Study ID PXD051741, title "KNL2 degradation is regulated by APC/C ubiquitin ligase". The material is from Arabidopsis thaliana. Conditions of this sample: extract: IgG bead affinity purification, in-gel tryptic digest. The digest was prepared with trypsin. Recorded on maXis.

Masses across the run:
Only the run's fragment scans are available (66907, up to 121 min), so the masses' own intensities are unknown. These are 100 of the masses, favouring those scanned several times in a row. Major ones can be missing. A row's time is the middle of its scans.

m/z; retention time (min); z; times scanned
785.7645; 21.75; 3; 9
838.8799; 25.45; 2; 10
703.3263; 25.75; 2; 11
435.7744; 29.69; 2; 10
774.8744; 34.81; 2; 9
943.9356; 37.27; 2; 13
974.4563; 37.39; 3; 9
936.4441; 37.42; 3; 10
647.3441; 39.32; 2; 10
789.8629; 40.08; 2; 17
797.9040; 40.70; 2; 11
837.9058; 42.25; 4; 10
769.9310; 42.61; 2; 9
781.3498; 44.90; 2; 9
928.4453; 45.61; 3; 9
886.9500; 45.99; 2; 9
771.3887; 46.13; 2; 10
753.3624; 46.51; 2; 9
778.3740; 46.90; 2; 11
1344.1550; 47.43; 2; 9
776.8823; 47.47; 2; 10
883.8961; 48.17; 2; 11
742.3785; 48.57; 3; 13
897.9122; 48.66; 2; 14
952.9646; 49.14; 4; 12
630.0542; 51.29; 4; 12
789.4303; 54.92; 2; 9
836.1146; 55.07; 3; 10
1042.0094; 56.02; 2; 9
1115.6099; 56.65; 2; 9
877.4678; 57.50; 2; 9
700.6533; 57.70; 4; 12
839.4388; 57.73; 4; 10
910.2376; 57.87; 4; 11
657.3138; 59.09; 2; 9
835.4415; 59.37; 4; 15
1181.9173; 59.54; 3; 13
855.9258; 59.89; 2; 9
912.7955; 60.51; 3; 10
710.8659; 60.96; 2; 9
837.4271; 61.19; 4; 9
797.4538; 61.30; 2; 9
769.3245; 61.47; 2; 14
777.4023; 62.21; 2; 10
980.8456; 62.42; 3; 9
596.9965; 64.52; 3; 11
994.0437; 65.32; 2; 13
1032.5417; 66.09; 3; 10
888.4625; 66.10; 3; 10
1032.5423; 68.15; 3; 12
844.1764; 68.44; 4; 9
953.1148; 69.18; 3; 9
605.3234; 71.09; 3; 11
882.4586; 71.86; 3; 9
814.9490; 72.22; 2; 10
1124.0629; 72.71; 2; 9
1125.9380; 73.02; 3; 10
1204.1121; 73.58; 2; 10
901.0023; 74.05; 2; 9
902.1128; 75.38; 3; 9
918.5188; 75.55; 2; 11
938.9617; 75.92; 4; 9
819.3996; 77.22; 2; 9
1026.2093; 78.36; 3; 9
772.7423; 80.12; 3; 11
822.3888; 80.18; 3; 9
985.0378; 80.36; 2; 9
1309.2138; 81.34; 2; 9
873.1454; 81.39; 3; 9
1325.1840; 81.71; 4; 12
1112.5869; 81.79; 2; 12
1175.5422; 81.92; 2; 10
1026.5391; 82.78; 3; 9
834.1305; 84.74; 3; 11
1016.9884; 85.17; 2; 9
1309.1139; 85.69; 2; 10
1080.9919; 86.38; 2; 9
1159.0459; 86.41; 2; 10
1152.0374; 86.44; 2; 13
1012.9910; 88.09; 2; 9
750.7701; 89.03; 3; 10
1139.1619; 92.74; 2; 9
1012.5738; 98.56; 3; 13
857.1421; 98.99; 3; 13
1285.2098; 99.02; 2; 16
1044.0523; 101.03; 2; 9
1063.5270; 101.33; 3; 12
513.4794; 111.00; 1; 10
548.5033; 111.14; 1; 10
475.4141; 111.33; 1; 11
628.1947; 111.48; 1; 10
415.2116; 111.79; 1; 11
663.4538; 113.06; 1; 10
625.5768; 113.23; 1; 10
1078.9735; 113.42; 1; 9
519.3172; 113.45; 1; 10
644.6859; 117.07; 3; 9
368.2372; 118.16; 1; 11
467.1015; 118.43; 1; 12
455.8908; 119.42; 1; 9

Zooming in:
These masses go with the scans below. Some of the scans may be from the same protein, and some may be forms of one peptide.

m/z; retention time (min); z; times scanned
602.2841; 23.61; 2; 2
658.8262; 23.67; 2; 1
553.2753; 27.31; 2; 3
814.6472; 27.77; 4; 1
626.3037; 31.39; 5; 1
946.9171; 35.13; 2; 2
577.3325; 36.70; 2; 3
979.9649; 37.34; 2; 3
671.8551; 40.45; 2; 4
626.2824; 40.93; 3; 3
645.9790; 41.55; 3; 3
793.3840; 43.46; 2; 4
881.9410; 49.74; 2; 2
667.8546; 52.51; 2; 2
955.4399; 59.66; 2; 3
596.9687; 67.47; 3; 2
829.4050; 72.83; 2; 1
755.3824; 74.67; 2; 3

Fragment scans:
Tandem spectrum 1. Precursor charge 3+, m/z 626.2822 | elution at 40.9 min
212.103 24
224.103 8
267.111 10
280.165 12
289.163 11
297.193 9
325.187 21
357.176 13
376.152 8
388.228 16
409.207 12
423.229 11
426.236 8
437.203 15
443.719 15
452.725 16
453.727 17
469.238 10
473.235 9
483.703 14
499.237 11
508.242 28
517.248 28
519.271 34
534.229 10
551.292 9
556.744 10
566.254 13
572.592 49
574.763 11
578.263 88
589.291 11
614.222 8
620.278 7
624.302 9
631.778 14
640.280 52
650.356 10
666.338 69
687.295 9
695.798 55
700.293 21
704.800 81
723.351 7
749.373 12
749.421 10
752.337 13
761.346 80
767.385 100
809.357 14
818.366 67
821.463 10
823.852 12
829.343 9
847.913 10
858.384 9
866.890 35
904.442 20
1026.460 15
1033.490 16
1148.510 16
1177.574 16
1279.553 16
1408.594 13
What each peak is: 289.163 [y2]; 388.228 [y3]; 519.271 [y4]; 666.338 [y5]; 767.385 [y6]; 904.442 [y7]; 452.725 [y7^2+]; 1033.490 [y8]; 517.248 [y8^2+]; 1148.510 [y9]; 574.763 [y9^2+]; 1279.553 [y10]; 640.280 [y10^2+]; 1408.594 [y11]; 704.800 [y11^2+]; 761.346 [y12^2+]; 818.366 [y13^2+]; 866.890 [y14^2+]; 578.263 [y14^3+]; 469.238 [b5]; 749.373 [y6-H2O]; 443.719 [y7-H2O^2+]; 508.242 [y8-H2O^2+]; 566.254 [y9-NH3^2+]; 695.798 [y11-H2O^2+]; 752.337 [y12-H2O^2+]; 809.357 [y13-H2O^2+]; 858.384 [y14-NH3^2+]; 224.103 [b3-H2O]; 620.278 [parent-H2O^3+]; 212.103 [int PN]; 267.111 [int EH]; 325.187 [int PNI]; 357.176 [int NIE]; 700.293 [int PNIEMD]
Call: GSPNIEMDEHTFMVNR (near certain)
From: Phosphoenolpyruvate carboxykinase (ATP) 1 (PCK1, Q9T074)

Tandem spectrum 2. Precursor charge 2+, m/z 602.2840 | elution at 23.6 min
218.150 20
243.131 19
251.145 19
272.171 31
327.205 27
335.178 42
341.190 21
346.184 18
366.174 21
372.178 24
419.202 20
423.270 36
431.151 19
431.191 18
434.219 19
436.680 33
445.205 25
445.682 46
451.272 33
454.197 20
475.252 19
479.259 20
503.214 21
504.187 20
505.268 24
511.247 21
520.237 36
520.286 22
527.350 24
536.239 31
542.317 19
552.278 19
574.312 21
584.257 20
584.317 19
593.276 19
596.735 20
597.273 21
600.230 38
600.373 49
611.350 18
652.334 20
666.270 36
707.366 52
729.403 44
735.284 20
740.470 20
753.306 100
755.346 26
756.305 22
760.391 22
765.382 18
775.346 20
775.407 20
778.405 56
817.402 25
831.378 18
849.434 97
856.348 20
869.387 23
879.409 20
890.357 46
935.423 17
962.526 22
What each peak is: 335.178 [y3]; 666.270 [y6]; 753.306 [y7]; 890.357 [y8]; 445.682 [y8^2+]; 451.272 [b4]; 755.346 [b7]; 869.387 [b8]; 735.284 [y7-H2O]; 436.680 [y8-H2O^2+]; 520.286 [b5-H2O]; 423.270 [a4]; 593.276 [parent-H2O^2+]
Call: LSLHSGC(cam)NMGK (near certain)
From: Phosphoenolpyruvate carboxykinase (ATP) 1 (PCK1, Q9T074) (or a close relative)

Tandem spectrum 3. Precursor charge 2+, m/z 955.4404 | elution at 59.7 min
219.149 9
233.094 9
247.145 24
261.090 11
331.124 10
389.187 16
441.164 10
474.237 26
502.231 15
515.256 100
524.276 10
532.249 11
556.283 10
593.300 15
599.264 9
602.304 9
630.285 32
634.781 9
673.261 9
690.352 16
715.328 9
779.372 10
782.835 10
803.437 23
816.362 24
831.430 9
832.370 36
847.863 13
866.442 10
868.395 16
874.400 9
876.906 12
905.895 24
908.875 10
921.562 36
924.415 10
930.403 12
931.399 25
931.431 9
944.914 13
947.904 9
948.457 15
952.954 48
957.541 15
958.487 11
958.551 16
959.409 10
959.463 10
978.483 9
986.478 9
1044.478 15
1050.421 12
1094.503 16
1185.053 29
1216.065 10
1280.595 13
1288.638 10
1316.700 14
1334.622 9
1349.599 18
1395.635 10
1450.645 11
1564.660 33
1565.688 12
What each peak is: 515.256 [y4]; 630.285 [y5]; 816.362 [y6]; 931.399 [y7]; 1044.478 [y8]; 1450.645 [y11]; 1564.660 [y12]; 782.835 [y12^2+]; 832.370 [y13^2+]; 905.895 [y14^2+]; 247.145 [b2]; 1094.503 [b9]; 1280.595 [b10]; 1395.635 [b11]; 219.149 [a2]
Call: VFVNDQYLN(deam)WDPENR (very likely); alternatively VFVN(deam)DQYLNWDPENR (long shot)
From: Phosphoenolpyruvate carboxykinase (ATP) 1 (PCK1, Q9T074)

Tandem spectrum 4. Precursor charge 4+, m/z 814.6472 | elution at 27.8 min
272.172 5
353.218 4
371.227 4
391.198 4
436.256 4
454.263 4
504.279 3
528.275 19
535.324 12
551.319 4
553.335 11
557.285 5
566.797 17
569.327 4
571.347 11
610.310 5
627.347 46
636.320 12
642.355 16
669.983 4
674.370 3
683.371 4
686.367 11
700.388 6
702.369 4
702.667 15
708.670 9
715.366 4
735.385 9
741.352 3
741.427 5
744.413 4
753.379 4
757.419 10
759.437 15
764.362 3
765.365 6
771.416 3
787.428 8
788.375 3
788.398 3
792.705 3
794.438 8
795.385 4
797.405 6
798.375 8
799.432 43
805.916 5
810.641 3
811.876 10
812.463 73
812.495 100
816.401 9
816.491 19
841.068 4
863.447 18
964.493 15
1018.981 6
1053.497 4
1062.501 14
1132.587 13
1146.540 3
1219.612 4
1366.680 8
What each peak is: 636.320 [y6]; 735.385 [y7]; 863.447 [y9]; 964.493 [y10]; 1132.587 [y12]; 566.797 [y12^2+]; 1219.612 [y13]; 610.310 [y13^2+]; 1366.680 [y14]; 788.375 [b8]; 1018.981 [b19^2+]; 1062.501 [b20^2+]; 708.670 [b20^3+]; 1146.540 [b22^2+]; 798.375 [b23^3+]; 841.068 [b25^3+]; 1053.497 [b20-H2O^2+]
Call: KTDGSTTPAYAHGQHHSIFSPATGAVSDSSLK (very likely)
From: Phosphoenolpyruvate carboxykinase (ATP) 1 (PCK1, Q9T074)

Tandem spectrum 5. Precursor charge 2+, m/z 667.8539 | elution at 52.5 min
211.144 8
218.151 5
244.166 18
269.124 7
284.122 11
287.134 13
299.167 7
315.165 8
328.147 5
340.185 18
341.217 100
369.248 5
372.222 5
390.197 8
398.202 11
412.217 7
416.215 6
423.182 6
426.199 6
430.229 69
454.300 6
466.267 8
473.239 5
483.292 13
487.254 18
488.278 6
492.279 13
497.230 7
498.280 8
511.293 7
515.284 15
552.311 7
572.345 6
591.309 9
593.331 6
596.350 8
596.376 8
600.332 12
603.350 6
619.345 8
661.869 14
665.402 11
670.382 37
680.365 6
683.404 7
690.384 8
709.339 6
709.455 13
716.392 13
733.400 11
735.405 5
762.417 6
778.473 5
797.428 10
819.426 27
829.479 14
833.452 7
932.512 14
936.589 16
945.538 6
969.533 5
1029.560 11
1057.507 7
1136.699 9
What each peak is: 218.151 [y2]; 430.229 [y4]; 690.384 [y6]; 819.426 [y7]; 932.512 [y8]; 1029.560 [y9]; 515.284 [y9^2+]; 315.165 [y3-H2O]; 412.217 [y4-H2O]; 284.122 [int PN(deam)A]; 340.185 [int PIE]; 473.239 [int FIPN(deam)]; 487.254 [int PIEF]
Call: AAYPIEFIPN(deam)AK (very likely)
From: Phosphoenolpyruvate carboxykinase (ATP) 1 (PCK1, Q9T074)

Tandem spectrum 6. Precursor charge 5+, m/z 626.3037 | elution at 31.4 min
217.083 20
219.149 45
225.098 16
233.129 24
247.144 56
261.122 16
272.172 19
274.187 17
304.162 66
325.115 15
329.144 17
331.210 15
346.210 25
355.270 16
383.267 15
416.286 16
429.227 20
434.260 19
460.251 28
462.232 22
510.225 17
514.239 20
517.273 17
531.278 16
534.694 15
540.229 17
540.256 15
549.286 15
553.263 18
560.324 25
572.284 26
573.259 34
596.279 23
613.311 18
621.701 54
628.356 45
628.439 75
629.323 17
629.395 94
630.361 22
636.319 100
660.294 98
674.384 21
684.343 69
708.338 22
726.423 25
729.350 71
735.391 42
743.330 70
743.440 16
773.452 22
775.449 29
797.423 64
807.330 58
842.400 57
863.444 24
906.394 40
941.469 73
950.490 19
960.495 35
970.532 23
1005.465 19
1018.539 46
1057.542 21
Relative to scan 4, the neutral mass is about 128.08 Da lighter. The peaks in common include scan 4's y6, y7 and y9. Shifted by that mass: that scan's b8 to 660.294 (b7 here).
What each peak is: 434.260 [y4]; 549.286 [y5]; 636.319 [y6]; 735.391 [y7]; 863.444 [y9]; 217.083 [b2]; 660.294 [b7]; 531.278 [y5-H2O]
Call: TDGSTTPAYAHGQHHSIFSPATGAVSDSSLK (toss-up)
From: Phosphoenolpyruvate carboxykinase (ATP) 1 (PCK1, Q9T074), if the peptide is right

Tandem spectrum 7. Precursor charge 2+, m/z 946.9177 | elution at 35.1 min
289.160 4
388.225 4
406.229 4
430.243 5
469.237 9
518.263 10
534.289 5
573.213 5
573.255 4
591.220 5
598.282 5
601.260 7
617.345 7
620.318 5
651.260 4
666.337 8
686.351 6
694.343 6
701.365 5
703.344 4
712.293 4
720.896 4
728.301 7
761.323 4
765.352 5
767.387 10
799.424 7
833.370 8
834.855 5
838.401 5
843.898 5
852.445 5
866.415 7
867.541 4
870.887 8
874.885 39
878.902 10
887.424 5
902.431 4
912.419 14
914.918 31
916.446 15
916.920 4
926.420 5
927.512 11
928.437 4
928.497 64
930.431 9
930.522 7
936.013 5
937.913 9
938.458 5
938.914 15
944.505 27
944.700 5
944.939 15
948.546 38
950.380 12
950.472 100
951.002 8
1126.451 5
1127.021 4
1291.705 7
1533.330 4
Relative to scan 1, the neutral mass is about 16.00 Da heavier. Shared peaks include scan 1's b5, y2, y3, y5 and y6. Shifted by that mass, divided by the ion's charge: scan 1's y14^2+ to 874.885.
What each peak is: 289.160 [y2]; 388.225 [y3]; 666.337 [y5]; 767.387 [y6]; 874.885 [y14^2+]; 469.237 [b5]; 598.282 [b6]; 1126.451 [b10]; 887.424 [y7-NH3]; 728.301 [b7-NH3]; 914.918 [parent-CH4SO^2+]; 937.913 [parent-H2O^2+]
Call: GSPNIEM(ox)DEHTFMVNR (very likely)
From: Phosphoenolpyruvate carboxykinase (ATP) 1 (PCK1, Q9T074)

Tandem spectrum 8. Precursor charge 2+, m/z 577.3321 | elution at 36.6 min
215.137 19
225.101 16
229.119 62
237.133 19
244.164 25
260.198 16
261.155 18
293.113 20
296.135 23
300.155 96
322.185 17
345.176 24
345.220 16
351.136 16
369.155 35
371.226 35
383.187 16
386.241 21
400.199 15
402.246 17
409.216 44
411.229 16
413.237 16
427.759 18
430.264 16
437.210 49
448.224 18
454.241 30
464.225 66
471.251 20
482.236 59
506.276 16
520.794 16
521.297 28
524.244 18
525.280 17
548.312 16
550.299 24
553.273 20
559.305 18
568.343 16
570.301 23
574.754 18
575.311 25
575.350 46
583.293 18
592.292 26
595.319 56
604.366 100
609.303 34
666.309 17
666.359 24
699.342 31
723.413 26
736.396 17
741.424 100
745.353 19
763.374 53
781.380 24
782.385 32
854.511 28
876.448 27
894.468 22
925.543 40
What each peak is: 260.198 [y2]; 604.366 [y6]; 741.424 [y7]; 854.511 [y8]; 427.759 [y8^2+]; 925.543 [y9]; 520.794 [y10^2+]; 229.119 [b2]; 300.155 [b3]; 413.237 [b4]; 550.299 [b5]; 781.380 [b8]; 894.468 [b9]; 723.413 [y7-H2O]; 763.374 [b8-H2O]; 876.448 [b9-H2O]; 322.185 [int AIH]; 345.176 [int SGSL]; 409.216 [int AIHS]
Call: IDAIHSGSLLK (near certain)
From: Phosphoenolpyruvate carboxykinase (ATP) 1 (PCK1, Q9T074)

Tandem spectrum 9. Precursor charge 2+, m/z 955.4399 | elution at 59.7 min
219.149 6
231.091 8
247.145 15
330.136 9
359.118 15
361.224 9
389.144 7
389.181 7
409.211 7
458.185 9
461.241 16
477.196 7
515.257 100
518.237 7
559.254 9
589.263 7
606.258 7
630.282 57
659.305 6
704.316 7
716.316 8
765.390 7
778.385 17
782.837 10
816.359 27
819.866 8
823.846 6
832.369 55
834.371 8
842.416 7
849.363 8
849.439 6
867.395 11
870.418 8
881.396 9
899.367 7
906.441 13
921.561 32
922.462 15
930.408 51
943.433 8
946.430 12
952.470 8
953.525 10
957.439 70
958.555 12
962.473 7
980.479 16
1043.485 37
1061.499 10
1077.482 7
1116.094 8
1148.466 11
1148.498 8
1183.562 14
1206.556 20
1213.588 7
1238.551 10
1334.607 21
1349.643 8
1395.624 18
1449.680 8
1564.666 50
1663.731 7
The same precursor as scan 3 and at about the same time. A modification may sit on another residue here, which would move the fragments between the two sites. Shared peaks include that scan's b2, b11, y4, y5, y6, y12, y12^2+ and y13^2+.
What each peak is: 515.257 [y4]; 630.282 [y5]; 816.359 [y6]; 930.408 [y7]; 1043.485 [y8]; 1206.556 [y9]; 1334.607 [y10]; 1564.666 [y12]; 782.837 [y12^2+]; 1663.731 [y13]; 832.369 [y13^2+]; 247.145 [b2]; 461.241 [b4]; 704.316 [b6]; 867.395 [b7]; 980.479 [b8]; 1395.624 [b11]; 659.305 [y10-NH3^2+]; 716.316 [y11-H2O^2+]; 823.846 [y13-NH3^2+]; 849.363 [b7-H2O]; 962.473 [b8-H2O]; 1077.482 [b9-NH3]; 219.149 [a2]; 946.430 [parent-H2O^2+]; 359.118 [int N(deam)DQ]; 458.185 [int VN(deam)DQ]; 477.196 [int FVN(deam)D]
Call: VFVN(deam)DQYLNWDPENR (near certain)
From: Phosphoenolpyruvate carboxykinase (ATP) 1 (PCK1, Q9T074)

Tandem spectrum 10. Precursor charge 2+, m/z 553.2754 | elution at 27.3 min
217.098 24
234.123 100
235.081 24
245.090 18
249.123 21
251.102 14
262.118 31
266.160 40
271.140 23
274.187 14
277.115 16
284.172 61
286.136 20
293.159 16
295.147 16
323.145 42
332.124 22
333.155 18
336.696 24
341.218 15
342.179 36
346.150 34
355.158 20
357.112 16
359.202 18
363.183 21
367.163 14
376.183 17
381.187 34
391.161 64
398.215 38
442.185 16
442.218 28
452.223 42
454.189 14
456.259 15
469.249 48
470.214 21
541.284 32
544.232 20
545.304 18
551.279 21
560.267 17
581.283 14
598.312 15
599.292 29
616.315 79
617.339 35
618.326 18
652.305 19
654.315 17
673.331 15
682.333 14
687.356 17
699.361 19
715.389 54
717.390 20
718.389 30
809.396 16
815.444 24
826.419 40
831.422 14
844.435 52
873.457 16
What each peak is: 284.172 [y2]; 398.215 [y3]; 469.249 [y4]; 616.315 [y5]; 715.389 [y6]; 844.435 [y7]; 262.118 [b2]; 391.161 [b3]; 266.160 [y2-H2O]; 381.187 [y3-NH3]; 452.223 [y4-NH3]; 599.292 [y5-NH3]; 826.419 [y7-H2O]; 245.090 [b2-NH3]; 234.123 [a2]; 323.145 [int ANH]; 333.155 [int FAN]; 376.183 [int FEV]; 470.214 [int FANH]
Call: NFEVFANHK (near certain)
From: Phosphoenolpyruvate carboxykinase (ATP) 1 (PCK1, Q9T074)

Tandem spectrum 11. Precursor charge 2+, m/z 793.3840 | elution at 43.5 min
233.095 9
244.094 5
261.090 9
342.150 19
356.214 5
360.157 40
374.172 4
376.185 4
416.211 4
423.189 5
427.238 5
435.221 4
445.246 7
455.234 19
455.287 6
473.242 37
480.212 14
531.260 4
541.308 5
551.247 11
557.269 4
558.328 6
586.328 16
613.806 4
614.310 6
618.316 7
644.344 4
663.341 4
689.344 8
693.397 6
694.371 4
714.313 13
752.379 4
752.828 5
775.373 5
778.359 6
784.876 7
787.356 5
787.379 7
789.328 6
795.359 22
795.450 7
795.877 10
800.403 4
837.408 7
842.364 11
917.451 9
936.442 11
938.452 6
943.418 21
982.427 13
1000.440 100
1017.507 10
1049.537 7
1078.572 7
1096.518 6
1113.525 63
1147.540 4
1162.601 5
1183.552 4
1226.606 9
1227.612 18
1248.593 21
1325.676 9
What each peak is: 423.189 [y3]; 480.212 [y4]; 551.247 [y5]; 714.313 [y6]; 842.364 [y7]; 943.418 [y8]; 1000.440 [y9]; 1113.525 [y10]; 557.269 [y10^2+]; 1226.606 [y11]; 613.806 [y11^2+]; 1325.676 [y12]; 663.341 [y12^2+]; 261.090 [b2]; 360.157 [b3]; 473.242 [b4]; 586.328 [b5]; 416.211 [y4-CH4SO]; 936.442 [y9-CH4SO]; 982.427 [y9-H2O]; 1162.601 [y11-CH4SO]; 342.150 [b3-H2O]; 455.234 [b4-H2O]; 1017.507 [b9-H2O]; 233.095 [a2]; 445.246 [a4]; 558.328 [a5]; 784.876 [parent-NH3^2+]; 614.310 [y11^2+ isotope]
Call: EMVILGTQYAGEM(ox)K (near certain)
From: Phosphoenolpyruvate carboxykinase (ATP) 1 (PCK1, Q9T074) (or a close relative)

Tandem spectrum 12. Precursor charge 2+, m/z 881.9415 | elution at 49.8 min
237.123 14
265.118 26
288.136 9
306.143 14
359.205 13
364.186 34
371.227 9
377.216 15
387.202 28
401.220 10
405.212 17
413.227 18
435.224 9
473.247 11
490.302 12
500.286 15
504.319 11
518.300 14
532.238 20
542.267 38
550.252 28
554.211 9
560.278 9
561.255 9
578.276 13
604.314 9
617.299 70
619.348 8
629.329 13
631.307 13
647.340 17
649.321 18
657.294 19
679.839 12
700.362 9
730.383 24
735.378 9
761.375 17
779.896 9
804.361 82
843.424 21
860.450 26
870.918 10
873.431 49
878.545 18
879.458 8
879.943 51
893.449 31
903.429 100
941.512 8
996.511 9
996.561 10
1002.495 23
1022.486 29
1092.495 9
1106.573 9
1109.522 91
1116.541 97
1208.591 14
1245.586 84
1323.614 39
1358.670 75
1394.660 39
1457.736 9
What each peak is: 413.227 [y3]; 542.267 [y4]; 657.294 [y5]; 804.361 [y6]; 903.429 [y7]; 1002.495 [y8]; 1116.541 [y9]; 1245.586 [y10]; 1358.670 [y11]; 679.839 [y11^2+]; 1457.736 [y12]; 779.896 [y13^2+]; 306.143 [b3]; 405.212 [b4]; 518.300 [b5]; 647.340 [b6]; 761.375 [b7]; 860.450 [b8]; 288.136 [b3-H2O]; 387.202 [b4-H2O]; 500.286 [b5-H2O]; 629.329 [b6-H2O]; 843.424 [b8-NH3]; 941.512 [b9-H2O]; 377.216 [a4]; 490.302 [a5]; 619.348 [a6]; 873.431 [parent-NH3^2+]; 371.227 [int GTVL]
Call: FGTVLENVVFDEHTR (near certain)
From: Phosphoenolpyruvate carboxykinase (ATP) 1 (PCK1, Q9T074) (or a close relative)

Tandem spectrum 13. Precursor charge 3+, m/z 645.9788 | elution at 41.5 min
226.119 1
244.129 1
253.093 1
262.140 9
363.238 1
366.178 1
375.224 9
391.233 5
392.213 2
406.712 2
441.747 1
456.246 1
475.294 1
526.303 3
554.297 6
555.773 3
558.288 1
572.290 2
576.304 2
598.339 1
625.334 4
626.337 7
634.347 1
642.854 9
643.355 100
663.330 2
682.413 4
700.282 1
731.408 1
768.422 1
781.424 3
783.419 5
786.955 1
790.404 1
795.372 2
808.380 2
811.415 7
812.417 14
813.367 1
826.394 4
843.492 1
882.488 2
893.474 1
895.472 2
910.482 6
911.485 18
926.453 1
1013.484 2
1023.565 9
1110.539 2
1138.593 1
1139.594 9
What each peak is: 826.394 [y7]; 1139.594 [y10]; 1110.539 [b9]; 555.773 [b9^2+]
Call: SNFYREALEAFDFAQK (toss-up)
From: Pentatricopeptide repeat-containing protein At3g53360, mitochondrial (PCMP-E86, Q9LFI1), if the peptide is right

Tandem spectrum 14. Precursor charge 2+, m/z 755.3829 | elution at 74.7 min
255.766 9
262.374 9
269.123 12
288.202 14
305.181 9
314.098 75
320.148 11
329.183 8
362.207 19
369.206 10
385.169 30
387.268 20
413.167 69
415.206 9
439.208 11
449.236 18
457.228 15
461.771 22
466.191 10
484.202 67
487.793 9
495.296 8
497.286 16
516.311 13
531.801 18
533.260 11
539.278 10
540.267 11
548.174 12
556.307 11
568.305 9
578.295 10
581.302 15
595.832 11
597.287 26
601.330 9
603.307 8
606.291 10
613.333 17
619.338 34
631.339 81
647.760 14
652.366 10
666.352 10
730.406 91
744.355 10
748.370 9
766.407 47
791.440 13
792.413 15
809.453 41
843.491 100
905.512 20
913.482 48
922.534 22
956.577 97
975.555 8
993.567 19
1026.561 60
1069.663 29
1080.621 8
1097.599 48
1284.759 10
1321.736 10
What each peak is: 305.181 [y3]; 362.207 [y4]; 449.236 [y5]; 619.338 [y7]; 766.407 [y8]; 913.482 [y9]; 1026.561 [y10]; 1097.599 [y11]; 314.098 [b3]; 413.167 [b4]; 484.202 [b5]; 597.287 [b6]; 744.355 [b7]; 601.330 [y7-H2O]; 466.191 [b5-H2O]; 385.169 [a4]
Call: (+26)-DGDVALFFGLSGTGK (very likely)
From: Phosphoenolpyruvate carboxykinase (ATP) 1 (PCK1, Q9T074) (or a close relative)

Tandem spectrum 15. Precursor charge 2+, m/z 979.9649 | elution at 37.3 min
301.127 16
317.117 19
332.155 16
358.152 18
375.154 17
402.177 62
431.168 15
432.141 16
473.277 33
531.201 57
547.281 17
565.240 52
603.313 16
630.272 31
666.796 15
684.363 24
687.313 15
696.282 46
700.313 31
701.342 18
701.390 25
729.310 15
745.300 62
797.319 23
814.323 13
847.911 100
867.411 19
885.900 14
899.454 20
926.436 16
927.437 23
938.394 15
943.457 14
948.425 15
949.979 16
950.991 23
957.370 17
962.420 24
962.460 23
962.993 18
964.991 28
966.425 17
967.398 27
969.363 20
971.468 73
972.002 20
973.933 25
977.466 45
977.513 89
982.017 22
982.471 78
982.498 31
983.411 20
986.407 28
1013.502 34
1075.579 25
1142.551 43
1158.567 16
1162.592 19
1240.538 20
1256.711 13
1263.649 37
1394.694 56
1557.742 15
What each peak is: 473.277 [y4]; 701.390 [y6]; 1075.579 [y10]; 1162.592 [y11]; 1263.649 [y12]; 1394.694 [y13]; 1557.742 [y14]; 847.911 [y15^2+]; 402.177 [b3]; 565.240 [b4]; 696.282 [b5]; 797.319 [b6]; 684.363 [y6-NH3]; 1240.538 [b11-H2O]; 971.468 [parent-NH3^2+]
Call: YTHYMTSSTSVDLNLAR (near certain)
From: Phosphoenolpyruvate carboxykinase (ATP) 1 (PCK1, Q9T074)

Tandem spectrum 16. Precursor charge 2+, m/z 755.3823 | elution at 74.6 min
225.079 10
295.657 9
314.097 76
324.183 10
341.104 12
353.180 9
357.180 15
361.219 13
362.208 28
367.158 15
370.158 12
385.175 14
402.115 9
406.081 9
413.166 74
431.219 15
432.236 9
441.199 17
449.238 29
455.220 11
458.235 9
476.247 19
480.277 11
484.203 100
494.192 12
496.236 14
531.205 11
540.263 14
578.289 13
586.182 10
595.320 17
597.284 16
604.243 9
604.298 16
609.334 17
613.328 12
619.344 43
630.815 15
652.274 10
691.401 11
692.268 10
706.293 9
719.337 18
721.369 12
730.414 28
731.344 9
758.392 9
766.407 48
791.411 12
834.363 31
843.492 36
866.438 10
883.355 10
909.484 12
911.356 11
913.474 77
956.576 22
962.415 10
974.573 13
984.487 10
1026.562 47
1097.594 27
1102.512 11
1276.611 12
Same precursor as scan 14 and at about the same time. The peaks in common include scan 14's b6, y4, y5, y7, y8, y9, y10 and y11.
What each peak is: 362.208 [y4]; 449.238 [y5]; 619.344 [y7]; 766.407 [y8]; 913.474 [y9]; 1026.562 [y10]; 1097.594 [y11]; 314.097 [b3]; 413.166 [b4]; 484.203 [b5]; 597.284 [b6]; 431.219 [y5-H2O]
Call: (+26)-DGDVALFFGLSGTGK (very likely)
From: Phosphoenolpyruvate carboxykinase (ATP) 1 (PCK1, Q9T074) (or a close relative)

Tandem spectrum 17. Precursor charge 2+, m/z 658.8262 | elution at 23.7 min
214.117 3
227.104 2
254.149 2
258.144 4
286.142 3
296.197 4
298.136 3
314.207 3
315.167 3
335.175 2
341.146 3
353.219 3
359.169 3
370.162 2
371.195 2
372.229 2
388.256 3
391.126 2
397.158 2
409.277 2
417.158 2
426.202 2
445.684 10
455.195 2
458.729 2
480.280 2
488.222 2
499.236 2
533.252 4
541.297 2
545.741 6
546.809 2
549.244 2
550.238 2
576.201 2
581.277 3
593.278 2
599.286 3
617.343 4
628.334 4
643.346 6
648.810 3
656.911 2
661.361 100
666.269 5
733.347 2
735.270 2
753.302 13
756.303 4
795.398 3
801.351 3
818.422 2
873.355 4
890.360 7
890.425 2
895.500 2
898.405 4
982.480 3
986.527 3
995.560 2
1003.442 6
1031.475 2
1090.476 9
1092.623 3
Compared with scan 2, the neutral mass is about 113.08 Da heavier. The peaks in common include that scan's y3, y6, y7, y8 and y8^2+. Shifted by that mass: that scan's b8 to 982.480 (b9 here).
What each peak is: 335.175 [y3]; 666.269 [y6]; 753.302 [y7]; 890.360 [y8]; 445.684 [y8^2+]; 1003.442 [y9]; 1090.476 [y10]; 545.741 [y10^2+]; 314.207 [b3]; 982.480 [b9]; 593.278 [y11-H2O^2+]; 296.197 [b3-H2O]; 409.277 [b4-H2O]
Call: ILSLHSGC(cam)NMGK (near certain)
From: Phosphoenolpyruvate carboxykinase (ATP) 1 (PCK1, Q9T074) (or a close relative)

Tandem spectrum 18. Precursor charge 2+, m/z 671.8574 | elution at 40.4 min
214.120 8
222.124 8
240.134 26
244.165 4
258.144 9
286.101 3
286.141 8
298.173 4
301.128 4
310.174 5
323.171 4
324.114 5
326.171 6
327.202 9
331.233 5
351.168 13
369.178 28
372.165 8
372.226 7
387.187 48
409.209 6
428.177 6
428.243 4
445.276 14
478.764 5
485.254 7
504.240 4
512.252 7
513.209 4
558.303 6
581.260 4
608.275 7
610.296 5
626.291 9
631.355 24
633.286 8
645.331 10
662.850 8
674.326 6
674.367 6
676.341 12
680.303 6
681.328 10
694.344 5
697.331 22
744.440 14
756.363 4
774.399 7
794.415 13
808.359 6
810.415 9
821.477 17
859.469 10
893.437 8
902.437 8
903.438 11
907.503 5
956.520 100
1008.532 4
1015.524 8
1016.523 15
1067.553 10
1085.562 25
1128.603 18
What each peak is: 331.233 [y3]; 445.276 [y4]; 631.355 [y5]; 744.440 [y6]; 859.469 [y7]; 956.520 [y8]; 478.764 [y8^2+]; 1085.562 [y9]; 258.144 [b2]; 387.187 [b3]; 1067.553 [y9-H2O]; 240.134 [b2-H2O]; 369.178 [b3-H2O]; 581.260 [b5-H2O]; 694.344 [b6-H2O]; 662.850 [parent-H2O^2+]; 301.128 [int WN]; 326.171 [int PDI]; 372.165 [int WNA]; 485.254 [int IWNA]; 512.252 [int PDIW]; 626.291 [int PDIWN]; 697.331 [int PDIWNA]
Call: EKEPDIWNAIK (very likely)
From: Phosphoenolpyruvate carboxykinase (ATP) 1 (PCK1, Q9T074)
Likely interfering peptide: NVIIEQSWGAPK/2 at m/z 671.36, with 214.120 [b2]; 244.165 [y2]; 327.202 [b3]; 372.226 [y4]; 558.303 [y5]; 645.331 [y6]; 902.437 [y8]; 1015.524 [y9]; 1128.603 [y10]

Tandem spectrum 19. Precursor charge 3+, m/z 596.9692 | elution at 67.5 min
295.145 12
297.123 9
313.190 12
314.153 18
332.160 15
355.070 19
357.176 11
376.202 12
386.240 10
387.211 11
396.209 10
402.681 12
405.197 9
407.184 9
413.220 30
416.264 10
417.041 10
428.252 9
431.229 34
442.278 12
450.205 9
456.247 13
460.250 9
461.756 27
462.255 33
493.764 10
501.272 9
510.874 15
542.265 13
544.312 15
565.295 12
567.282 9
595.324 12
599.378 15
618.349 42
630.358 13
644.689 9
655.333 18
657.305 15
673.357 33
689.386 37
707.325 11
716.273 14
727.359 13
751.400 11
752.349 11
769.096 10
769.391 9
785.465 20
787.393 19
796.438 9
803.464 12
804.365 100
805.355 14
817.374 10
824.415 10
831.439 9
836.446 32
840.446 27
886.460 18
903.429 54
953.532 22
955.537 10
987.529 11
Compared with scan 12, the neutral mass is about 26.02 Da heavier. Shared peaks include that scan's y3, y4, y5, y6 and y7. Shifted by that mass: that scan's b3 to 332.160, b4 to 431.229, b5 to 544.312, b6 to 673.357, b7 to 787.393.
What each peak is: 413.220 [y3]; 542.265 [y4]; 657.305 [y5]; 804.365 [y6]; 402.681 [y6^2+]; 903.429 [y7]; 332.160 [b3]; 431.229 [b4]; 544.312 [b5]; 673.357 [b6]; 787.393 [b7]; 886.460 [b8]; 314.153 [b3-H2O]; 655.333 [b6-H2O]; 769.391 [b7-H2O]; 357.176 [int LEN]; 456.247 [int VLEN]
Call: (+26)-FGTVLENVVFDEHTR (very likely)
From: Phosphoenolpyruvate carboxykinase (ATP) 1 (PCK1, Q9T074) (or a close relative)

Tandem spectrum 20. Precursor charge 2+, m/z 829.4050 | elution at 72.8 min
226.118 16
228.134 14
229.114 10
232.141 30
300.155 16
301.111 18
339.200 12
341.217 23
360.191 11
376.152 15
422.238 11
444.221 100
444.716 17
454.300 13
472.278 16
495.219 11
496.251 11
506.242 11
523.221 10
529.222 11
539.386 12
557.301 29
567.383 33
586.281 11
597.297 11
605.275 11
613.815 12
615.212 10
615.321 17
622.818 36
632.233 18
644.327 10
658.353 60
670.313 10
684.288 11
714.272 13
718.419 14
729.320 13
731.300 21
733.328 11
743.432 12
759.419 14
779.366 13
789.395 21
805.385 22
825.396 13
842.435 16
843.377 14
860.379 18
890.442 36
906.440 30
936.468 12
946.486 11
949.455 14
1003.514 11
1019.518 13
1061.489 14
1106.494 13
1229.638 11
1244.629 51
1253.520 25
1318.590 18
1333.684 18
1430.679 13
What each peak is: none made
Call: no confident match

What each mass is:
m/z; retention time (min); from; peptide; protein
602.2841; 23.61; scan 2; LSLHSGC(cam)NMGK; PCK1 (or a close relative)
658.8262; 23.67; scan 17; ILSLHSGC(cam)NMGK; PCK1 (or a close relative)
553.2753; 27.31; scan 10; NFEVFANHK; PCK1
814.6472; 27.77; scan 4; KTDGSTTPAYAHGQHHSIFSPATGAVSDSSLK; PCK1
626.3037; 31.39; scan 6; TDGSTTPAYAHGQHHSIFSPATGAVSDSSLK (uncertain); PCK1, if the peptide is right
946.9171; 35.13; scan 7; GSPNIEM(ox)DEHTFMVNR; PCK1
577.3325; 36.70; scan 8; IDAIHSGSLLK; PCK1
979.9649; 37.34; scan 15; YTHYMTSSTSVDLNLAR; PCK1
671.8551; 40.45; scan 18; EKEPDIWNAIK; PCK1
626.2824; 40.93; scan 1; GSPNIEMDEHTFMVNR; PCK1
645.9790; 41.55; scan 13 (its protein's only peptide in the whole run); SNFYREALEAFDFAQK (uncertain); PCMP-E86, if the peptide is right (rests on one peptide)
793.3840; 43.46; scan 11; EMVILGTQYAGEM(ox)K; PCK1 (or a close relative)
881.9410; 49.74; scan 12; FGTVLENVVFDEHTR; PCK1 (or a close relative)
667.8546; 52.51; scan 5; AAYPIEFIPN(deam)AK; PCK1
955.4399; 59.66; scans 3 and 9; VFVN(deam)DQYLNWDPENR; PCK1
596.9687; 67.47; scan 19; (+26)-FGTVLENVVFDEHTR; PCK1 (or a close relative)
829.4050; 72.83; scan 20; unknown; -
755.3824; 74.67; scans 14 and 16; (+26)-DGDVALFFGLSGTGK; PCK1 (or a close relative)

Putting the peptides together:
- Scans 1, 2, 3, 4, 5, 7, 8, 9, 10, 11, 12, 14, 15, 16, 17, 18 and 19: 13 peptides of Phosphoenolpyruvate carboxykinase (ATP) 1 (PCK1, Q9T074). These scans cover residues 116-147, 211-226, 239-253, 302-318, 320-333, 349-375, 416-441, 456-467, 584-594 and 645-653 of its 671 residues. 5 of the peptides could also come from a close relative. Scan 6 may belong here too.